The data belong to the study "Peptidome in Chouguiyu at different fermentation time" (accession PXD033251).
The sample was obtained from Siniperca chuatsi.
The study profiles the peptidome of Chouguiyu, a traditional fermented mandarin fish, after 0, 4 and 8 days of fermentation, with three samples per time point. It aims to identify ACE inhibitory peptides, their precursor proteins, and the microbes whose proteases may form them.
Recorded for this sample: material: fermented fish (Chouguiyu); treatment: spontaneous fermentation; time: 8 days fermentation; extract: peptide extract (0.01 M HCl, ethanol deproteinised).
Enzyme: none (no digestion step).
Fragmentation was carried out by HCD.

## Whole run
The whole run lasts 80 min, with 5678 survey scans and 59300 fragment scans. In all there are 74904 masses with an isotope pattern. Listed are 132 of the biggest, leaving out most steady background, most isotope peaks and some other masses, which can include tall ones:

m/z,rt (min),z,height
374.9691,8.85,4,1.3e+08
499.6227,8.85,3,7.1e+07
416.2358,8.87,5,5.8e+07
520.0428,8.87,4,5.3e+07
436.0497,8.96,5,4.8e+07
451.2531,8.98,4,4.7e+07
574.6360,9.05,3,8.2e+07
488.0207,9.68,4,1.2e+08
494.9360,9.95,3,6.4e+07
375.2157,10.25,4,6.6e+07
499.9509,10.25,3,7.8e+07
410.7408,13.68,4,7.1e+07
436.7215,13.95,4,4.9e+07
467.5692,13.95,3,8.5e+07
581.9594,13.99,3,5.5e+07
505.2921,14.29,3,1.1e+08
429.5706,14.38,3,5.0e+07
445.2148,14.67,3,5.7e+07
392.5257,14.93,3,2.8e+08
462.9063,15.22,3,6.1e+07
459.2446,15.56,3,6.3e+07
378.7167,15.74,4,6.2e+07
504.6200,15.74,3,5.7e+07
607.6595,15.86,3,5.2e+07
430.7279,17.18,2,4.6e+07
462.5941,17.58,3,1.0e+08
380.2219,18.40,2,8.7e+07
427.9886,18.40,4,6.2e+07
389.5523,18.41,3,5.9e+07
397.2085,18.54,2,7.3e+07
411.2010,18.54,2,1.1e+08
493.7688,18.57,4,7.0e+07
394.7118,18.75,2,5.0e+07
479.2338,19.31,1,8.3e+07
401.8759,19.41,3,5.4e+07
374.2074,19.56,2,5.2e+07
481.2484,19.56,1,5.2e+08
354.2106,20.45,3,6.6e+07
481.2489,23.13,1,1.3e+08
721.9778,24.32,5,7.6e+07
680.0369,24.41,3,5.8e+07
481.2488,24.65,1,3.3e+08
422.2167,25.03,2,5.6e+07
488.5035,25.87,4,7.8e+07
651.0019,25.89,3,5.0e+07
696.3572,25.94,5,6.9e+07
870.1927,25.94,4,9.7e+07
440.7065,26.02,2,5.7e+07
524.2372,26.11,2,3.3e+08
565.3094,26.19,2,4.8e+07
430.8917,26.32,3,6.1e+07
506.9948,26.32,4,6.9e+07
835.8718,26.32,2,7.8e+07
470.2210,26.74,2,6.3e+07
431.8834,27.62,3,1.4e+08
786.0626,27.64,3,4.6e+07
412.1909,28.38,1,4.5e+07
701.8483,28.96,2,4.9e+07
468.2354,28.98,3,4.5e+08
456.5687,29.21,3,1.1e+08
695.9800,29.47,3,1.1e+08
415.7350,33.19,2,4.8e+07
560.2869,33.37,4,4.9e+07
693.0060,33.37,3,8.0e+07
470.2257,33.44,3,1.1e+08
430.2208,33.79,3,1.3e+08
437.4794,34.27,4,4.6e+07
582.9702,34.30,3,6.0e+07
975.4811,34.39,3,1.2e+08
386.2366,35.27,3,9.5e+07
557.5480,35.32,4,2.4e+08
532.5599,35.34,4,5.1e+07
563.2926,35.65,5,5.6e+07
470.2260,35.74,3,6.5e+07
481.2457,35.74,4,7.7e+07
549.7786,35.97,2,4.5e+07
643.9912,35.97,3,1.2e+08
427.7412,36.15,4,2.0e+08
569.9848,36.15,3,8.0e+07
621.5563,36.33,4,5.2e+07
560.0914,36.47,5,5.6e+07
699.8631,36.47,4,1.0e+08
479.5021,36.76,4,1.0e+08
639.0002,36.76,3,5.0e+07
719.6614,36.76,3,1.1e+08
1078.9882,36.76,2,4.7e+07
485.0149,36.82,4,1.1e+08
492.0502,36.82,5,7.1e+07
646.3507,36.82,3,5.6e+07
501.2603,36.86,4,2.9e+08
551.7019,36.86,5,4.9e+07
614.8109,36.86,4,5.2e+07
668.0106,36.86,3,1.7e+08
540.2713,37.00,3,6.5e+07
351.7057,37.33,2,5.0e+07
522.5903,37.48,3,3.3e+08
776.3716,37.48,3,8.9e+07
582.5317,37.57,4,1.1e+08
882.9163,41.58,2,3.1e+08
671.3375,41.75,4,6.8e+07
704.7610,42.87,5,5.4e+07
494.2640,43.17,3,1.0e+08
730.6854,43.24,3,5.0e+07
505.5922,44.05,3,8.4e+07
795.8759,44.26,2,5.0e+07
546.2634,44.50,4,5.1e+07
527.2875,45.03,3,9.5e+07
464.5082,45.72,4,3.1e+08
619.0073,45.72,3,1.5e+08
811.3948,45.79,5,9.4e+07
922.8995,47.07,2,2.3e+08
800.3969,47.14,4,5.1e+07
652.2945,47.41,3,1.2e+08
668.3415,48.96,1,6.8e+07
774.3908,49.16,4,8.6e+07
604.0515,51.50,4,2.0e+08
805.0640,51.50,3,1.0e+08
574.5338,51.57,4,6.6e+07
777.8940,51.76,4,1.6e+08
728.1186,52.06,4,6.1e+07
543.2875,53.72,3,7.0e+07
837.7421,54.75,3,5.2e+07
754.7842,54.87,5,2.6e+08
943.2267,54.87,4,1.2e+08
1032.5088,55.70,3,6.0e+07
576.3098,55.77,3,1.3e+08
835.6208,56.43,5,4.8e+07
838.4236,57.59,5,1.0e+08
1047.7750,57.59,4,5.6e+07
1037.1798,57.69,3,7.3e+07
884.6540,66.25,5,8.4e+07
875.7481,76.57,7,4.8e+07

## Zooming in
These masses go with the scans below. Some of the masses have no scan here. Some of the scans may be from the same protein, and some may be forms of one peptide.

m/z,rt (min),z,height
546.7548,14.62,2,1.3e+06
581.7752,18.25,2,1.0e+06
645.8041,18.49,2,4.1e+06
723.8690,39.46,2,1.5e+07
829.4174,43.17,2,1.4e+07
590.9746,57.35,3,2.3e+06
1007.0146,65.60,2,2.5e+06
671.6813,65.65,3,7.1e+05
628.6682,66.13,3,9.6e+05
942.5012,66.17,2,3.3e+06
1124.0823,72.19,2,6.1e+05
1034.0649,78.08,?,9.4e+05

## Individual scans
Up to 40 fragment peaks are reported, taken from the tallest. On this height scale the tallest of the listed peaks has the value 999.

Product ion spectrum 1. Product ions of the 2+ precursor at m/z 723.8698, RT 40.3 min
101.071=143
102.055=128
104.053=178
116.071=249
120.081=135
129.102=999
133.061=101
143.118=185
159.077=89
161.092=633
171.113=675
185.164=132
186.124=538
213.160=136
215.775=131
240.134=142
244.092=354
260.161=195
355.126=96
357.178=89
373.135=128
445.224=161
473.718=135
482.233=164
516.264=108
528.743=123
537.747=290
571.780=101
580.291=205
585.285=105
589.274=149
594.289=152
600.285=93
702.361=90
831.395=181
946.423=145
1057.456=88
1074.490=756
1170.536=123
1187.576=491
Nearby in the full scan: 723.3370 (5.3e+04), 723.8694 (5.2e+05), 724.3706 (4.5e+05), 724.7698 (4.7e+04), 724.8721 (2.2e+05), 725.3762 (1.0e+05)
Ions assigned: 161.092 [y2], 260.161 [y3], 186.124 [b2], 445.224 [b4], 589.274 [b6], 702.361 [b7], 831.395 [b8], 946.423 [b9], 473.718 [b9 2+], 1074.490 [b10], 537.747 [b10 2+], 1187.576 [b11], 594.289 [b11 2+], 1057.456 [b10-NH3], 528.743 [b10-H2O 2+], 1170.536 [b11-NH3], 585.285 [b11-H2O 2+], 143.118 [int(VA-CO)], 171.113 [int(VA)], 185.164 [int(IV-CO)], 213.160 [int(IV)], 244.092 [int(DQ)], 355.126 [int(EDQ-H2O)], 357.178 [int(DQI)], 373.135 [int(EDQ)], 101.071 [Q immonium], 102.055 [E immonium], 104.053 [M immonium]
Match: GKMQGSLEDQIVAA (0.99)
From: Fast skeletal muscle myosin heavy chain isoform 3 (G0YU50, Siniperca chuatsi)

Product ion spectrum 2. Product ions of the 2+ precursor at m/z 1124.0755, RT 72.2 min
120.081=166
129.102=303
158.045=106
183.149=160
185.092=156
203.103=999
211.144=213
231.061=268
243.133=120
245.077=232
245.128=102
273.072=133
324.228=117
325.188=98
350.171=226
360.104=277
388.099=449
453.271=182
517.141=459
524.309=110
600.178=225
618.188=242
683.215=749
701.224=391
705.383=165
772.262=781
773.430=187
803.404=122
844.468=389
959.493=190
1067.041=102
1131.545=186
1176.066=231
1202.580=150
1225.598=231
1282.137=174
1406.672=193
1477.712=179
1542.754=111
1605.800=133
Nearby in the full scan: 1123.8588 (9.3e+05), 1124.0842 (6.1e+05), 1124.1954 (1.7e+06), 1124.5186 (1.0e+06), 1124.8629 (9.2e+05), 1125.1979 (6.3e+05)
Ions assigned: 705.383 [y6], 1542.754 [b15]
Match: GKMQGSLEDQIVAANPLLEAY (0.60)
From: Fast skeletal muscle myosin heavy chain isoform 3 (G0YU50, Siniperca chuatsi), if the peptide is right

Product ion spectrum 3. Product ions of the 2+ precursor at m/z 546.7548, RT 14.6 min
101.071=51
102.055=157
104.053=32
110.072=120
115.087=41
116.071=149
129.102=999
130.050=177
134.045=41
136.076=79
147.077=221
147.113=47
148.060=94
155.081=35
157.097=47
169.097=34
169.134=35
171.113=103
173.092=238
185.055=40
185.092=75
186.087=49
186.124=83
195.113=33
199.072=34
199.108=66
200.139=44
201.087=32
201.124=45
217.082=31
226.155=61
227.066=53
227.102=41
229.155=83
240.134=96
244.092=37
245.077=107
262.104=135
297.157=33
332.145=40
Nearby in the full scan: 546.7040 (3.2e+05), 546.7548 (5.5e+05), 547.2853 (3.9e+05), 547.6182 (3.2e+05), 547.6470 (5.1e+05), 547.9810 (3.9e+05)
Ions assigned: 147.077 [y1], 262.104 [y2], 186.124 [b2], 130.050 [y1-NH3], 244.092 [y2-H2O], 245.077 [y2-NH3], 169.097 [b2-NH3], 101.071 [Q immonium], 102.055 [E immonium], 104.053 [M immonium]
Match: GKMQGSLEDQ (0.60)
From: Fast skeletal muscle myosin heavy chain isoform 3 (G0YU50, Siniperca chuatsi), if the peptide is right

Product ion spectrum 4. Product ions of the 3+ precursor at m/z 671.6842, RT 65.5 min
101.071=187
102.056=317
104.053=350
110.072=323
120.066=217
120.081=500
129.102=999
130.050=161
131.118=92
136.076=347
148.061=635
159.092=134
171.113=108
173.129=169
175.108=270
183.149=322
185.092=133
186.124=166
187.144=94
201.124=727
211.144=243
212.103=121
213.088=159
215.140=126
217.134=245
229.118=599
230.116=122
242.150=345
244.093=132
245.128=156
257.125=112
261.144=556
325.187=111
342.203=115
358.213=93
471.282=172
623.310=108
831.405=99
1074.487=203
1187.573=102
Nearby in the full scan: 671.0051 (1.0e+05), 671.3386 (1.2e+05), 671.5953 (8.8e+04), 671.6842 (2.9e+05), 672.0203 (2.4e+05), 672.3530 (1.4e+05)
Compared with scan 1, the neutral mass is about 566.31 Da heavier. The peaks in common include that scan's b2, b8, b10 and b11.
Ions assigned: 148.061 [y1], 261.144 [y2], 471.282 [y4], 186.124 [b2], 831.405 [b8], 1074.487 [b10], 1187.573 [b11], 130.050 [y1-H2O], 242.150 [int(VAA)], 257.125 [int(AAN)], 325.187 [int(NPL)], 101.071 [Q immonium], 102.056 [E immonium], 104.053 [M immonium]
Match: GKMQGSLEDQIVAANPLLE (0.90)
From: Fast skeletal muscle myosin heavy chain isoform 3 (G0YU50, Siniperca chuatsi)

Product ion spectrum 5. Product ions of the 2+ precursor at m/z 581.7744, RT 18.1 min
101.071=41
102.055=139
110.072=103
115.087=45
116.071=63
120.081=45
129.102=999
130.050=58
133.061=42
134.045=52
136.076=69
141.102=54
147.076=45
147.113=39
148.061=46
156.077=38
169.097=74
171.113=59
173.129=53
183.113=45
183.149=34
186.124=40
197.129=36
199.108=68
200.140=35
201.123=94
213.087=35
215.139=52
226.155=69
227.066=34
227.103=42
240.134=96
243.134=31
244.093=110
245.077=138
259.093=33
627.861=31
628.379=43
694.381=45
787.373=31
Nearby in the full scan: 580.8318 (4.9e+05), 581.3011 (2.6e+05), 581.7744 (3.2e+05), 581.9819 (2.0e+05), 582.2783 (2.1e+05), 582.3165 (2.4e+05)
Ions assigned: 134.045 [y1], 199.108 [b2], 787.373 [b8], 245.077 [y2-H2O], 171.113 [a2], 101.071 [Q immonium], 102.055 [E immonium]
Match: TPGKMQGSLED (0.90)
From: Fast skeletal muscle myosin heavy chain isoform 3 (G0YU50, Siniperca chuatsi)

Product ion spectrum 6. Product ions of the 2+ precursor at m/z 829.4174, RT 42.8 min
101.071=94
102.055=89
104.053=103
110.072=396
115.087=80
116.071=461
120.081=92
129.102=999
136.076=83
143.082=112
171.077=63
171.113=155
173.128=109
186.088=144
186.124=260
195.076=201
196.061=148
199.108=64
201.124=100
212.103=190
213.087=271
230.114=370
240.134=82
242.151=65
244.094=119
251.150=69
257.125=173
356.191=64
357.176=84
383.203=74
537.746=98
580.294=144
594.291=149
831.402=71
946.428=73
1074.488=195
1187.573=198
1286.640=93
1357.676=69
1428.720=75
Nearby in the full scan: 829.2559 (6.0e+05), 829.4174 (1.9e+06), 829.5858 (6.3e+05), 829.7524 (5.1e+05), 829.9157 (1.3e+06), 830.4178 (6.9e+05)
Compared with scan 1, this peptide measures about 211.10 Da heavier. The peaks in common include that scan's b2, b8, b9, b10, b10 2+, b11 and b11 2+.
Ions assigned: 116.071 [y1], 230.114 [y2], 186.124 [b2], 831.402 [b8], 946.428 [b9], 1074.488 [b10], 537.746 [b10 2+], 1187.573 [b11], 594.291 [b11 2+], 1286.640 [b12], 1357.676 [b13], 1428.720 [b14], 212.103 [y2-H2O], 213.087 [y2-NH3], 242.151 [int(VAA)], 257.125 [int(AAN)], 356.191 [int(VAAN)], 357.176 [int(DQI)], 101.071 [Q immonium], 102.055 [E immonium], 104.053 [M immonium]
Match: GKMQGSLEDQIVAANP (0.99)
From: Fast skeletal muscle myosin heavy chain isoform 3 (G0YU50, Siniperca chuatsi)

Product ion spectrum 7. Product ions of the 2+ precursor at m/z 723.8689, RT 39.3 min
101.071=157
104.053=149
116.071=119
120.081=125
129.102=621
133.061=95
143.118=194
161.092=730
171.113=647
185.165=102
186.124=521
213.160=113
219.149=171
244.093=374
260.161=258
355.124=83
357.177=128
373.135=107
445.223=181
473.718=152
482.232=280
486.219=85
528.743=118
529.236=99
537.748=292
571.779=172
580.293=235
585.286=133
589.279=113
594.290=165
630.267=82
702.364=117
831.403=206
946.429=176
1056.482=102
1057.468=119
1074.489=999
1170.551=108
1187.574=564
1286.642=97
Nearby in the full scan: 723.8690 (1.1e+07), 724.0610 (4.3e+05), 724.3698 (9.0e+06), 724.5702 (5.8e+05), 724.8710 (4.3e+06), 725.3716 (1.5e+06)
The same precursor as scan 1. Shared peaks include that scan's b9, b9 2+, b10, b10 2+, b11, b11 2+, y2 and y3.
Ions assigned: 161.092 [y2], 260.161 [y3], 186.124 [b2], 445.223 [b4], 589.279 [b6], 702.364 [b7], 831.403 [b8], 946.429 [b9], 473.718 [b9 2+], 1074.489 [b10], 537.748 [b10 2+], 1187.574 [b11], 594.290 [b11 2+], 1286.642 [b12], 1056.482 [b10-H2O], 1057.468 [b10-NH3], 528.743 [b10-H2O 2+], 529.236 [b10-NH3 2+], 1170.551 [b11-NH3], 585.286 [b11-H2O 2+], 143.118 [int(VA-CO)], 171.113 [int(VA)], 185.165 [int(IV-CO)], 213.160 [int(IV)], 244.093 [int(DQ)], 355.124 [int(EDQ-H2O)], 357.177 [int(DQI)], 373.135 [int(EDQ)], 486.219 [int(LEDQ)], 101.071 [Q immonium], 104.053 [M immonium]
Match: GKMQGSLEDQIVAA (0.99)
From: Fast skeletal muscle myosin heavy chain isoform 3 (G0YU50, Siniperca chuatsi)

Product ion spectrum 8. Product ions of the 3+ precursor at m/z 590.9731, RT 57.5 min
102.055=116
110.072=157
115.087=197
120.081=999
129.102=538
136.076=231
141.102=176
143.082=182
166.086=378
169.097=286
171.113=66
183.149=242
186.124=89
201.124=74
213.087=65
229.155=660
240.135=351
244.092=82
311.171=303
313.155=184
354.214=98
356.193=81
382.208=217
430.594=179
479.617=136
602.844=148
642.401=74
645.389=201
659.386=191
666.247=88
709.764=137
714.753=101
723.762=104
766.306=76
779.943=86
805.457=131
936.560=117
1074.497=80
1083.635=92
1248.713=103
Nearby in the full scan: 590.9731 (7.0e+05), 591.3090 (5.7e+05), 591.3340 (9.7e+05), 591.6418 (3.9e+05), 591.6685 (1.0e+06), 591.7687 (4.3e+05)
Relative to scan 6, this peptide measures about 113.08 Da heavier. Shared peaks include scan 6's b2 and b10. Shifted by that mass: that scan's y1 to 229.155 (y2 here).
Ions assigned: 229.155 [y2], 186.124 [b2], 1074.497 [b10], 169.097 [b2-NH3], 102.055 [E immonium]
Match: GKMQGSLEDQIVAANPL (0.60)
From: Fast skeletal muscle myosin heavy chain isoform 3 (G0YU50, Siniperca chuatsi), if the peptide is right

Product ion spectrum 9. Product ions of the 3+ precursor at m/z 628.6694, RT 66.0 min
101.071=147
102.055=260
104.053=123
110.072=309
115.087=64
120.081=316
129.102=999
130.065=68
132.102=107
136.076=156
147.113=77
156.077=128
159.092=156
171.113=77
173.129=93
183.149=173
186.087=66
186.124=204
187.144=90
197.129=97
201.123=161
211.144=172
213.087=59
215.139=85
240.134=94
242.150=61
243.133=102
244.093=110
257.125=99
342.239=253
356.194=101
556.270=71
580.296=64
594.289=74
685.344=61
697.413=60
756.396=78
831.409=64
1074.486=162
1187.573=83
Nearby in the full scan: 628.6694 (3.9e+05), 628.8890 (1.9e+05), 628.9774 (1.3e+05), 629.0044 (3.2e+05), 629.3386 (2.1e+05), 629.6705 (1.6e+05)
Against scan 4, this peptide measures about 129.04 Da lighter. The peaks in common include that scan's b2, b8, b10 and b11. Shifted by that mass: scan 4's y2 to 132.102 (y1 here), y4 to 342.239 (y3 here).
Ions assigned: 132.102 [y1], 342.239 [y3], 186.124 [b2], 831.409 [b8], 1074.486 [b10], 1187.573 [b11], 594.289 [b11 2+], 242.150 [int(VAA)], 257.125 [int(AAN)], 356.194 [int(VAAN)], 101.071 [Q immonium], 102.055 [E immonium], 104.053 [M immonium]
Match: GKMQGSLEDQIVAANPLL (0.90)
From: Fast skeletal muscle myosin heavy chain isoform 3 (G0YU50, Siniperca chuatsi)

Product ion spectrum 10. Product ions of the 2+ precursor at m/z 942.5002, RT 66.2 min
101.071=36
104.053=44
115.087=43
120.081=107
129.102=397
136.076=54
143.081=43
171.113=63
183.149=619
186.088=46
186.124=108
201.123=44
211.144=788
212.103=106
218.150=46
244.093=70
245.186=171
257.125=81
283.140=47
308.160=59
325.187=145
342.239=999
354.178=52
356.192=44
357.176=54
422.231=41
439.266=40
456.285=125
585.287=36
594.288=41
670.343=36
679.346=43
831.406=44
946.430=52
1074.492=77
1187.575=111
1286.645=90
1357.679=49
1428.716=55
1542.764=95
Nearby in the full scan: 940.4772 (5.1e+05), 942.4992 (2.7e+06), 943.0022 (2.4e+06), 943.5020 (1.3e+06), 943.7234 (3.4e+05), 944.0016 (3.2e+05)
Same neutral mass as scan 9, in a different charge state and at about the same time. Shared peaks include scan 9's b2, b8, b10, b11, b11 2+ and y3.
Ions assigned: 245.186 [y2], 342.239 [y3], 456.285 [y4], 186.124 [b2], 831.406 [b8], 946.430 [b9], 1074.492 [b10], 1187.575 [b11], 594.288 [b11 2+], 1286.645 [b12], 1357.679 [b13], 679.346 [b13 2+], 1428.716 [b14], 1542.764 [b15], 585.287 [b11-H2O 2+], 670.343 [b13-H2O 2+], 115.087 [int(AA-CO)], 143.081 [int(AA)], 171.113 [int(VA)], 183.149 [int(PL-CO)], 186.088 [int(QG)], 201.123 [int(SL)], 211.144 [int(PL)], 212.103 [int(NP)], 244.093 [int(DQ)], 257.125 [int(AAN)], 283.140 [int(ANP)], 325.187 [int(NPL)], 354.178 [int(AANP)], 356.192 [int(VAAN)], 357.176 [int(DQI)], 101.071 [Q immonium], 104.053 [M immonium]
Match: GKMQGSLEDQIVAANPLL (0.99)
From: Fast skeletal muscle myosin heavy chain isoform 3 (G0YU50, Siniperca chuatsi)

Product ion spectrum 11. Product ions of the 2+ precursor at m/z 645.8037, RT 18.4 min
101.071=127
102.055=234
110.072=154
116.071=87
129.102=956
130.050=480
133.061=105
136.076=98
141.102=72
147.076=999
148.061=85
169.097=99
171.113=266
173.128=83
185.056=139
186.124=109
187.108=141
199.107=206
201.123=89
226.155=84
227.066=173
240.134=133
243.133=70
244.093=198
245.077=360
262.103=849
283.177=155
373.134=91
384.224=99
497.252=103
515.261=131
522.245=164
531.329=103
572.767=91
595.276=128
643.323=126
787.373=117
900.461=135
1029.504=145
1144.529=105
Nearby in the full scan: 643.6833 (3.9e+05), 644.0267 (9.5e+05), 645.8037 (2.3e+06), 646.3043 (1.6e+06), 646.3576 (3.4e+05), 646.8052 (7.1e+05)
Relative to scan 5, the neutral mass is about 128.06 Da heavier. Recurring here: that scan's b2 and b8. Moved by the same mass: scan 5's y1 to 262.103 (y2 here).
Ions assigned: 147.076 [y1], 262.103 [y2], 595.276 [y11 2+], 199.107 [b2], 384.224 [b4], 515.261 [b5], 643.323 [b6], 787.373 [b8], 900.461 [b9], 1029.504 [b10], 1144.529 [b11], 572.767 [b11 2+], 130.050 [y1-NH3], 244.093 [y2-H2O], 245.077 [y2-NH3], 373.134 [y3-H2O], 497.252 [b5-H2O], 171.113 [a2], 173.128 [int(SL-CO)], 186.124 [int(GK)], 201.123 [int(SL)], 243.133 [int(LE)], 283.177 [int(PGK)], 101.071 [Q immonium], 102.055 [E immonium]
Match: TPGKMQGSLEDQ (0.99)
From: Fast skeletal muscle myosin heavy chain isoform 3 (G0YU50, Siniperca chuatsi)

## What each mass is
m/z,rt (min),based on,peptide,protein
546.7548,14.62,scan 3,GKMQGSLEDQ (uncertain),"Fast skeletal muscle myosin heavy chain isoform 3 (G0YU50), if the peptide is right"
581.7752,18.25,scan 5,TPGKMQGSLED,Fast skeletal muscle myosin heavy chain isoform 3 (G0YU50)
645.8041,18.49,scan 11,TPGKMQGSLEDQ,Fast skeletal muscle myosin heavy chain isoform 3 (G0YU50)
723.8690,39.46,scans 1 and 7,GKMQGSLEDQIVAA,Fast skeletal muscle myosin heavy chain isoform 3 (G0YU50)
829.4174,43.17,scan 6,GKMQGSLEDQIVAANP,Fast skeletal muscle myosin heavy chain isoform 3 (G0YU50)
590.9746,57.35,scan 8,GKMQGSLEDQIVAANPL (uncertain),"Fast skeletal muscle myosin heavy chain isoform 3 (G0YU50), if the peptide is right"
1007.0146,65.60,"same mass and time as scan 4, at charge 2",GKMQGSLEDQIVAANPLLE,Fast skeletal muscle myosin heavy chain isoform 3 (G0YU50)
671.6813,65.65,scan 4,GKMQGSLEDQIVAANPLLE,Fast skeletal muscle myosin heavy chain isoform 3 (G0YU50)
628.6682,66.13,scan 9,GKMQGSLEDQIVAANPLL,Fast skeletal muscle myosin heavy chain isoform 3 (G0YU50)
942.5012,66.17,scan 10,GKMQGSLEDQIVAANPLL,Fast skeletal muscle myosin heavy chain isoform 3 (G0YU50)
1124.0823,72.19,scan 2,GKMQGSLEDQIVAANPLLEAY (uncertain),"Fast skeletal muscle myosin heavy chain isoform 3 (G0YU50), if the peptide is right"
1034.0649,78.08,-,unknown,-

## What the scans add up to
- Scans 1, 4, 5, 6, 7, 9, 10 and 11: 6 peptides of Fast skeletal muscle myosin heavy chain isoform 3 (G0YU50, Siniperca chuatsi). These scans cover residues 210-230 of its 1937 residues. Scans 2, 3 and 8 may belong here too.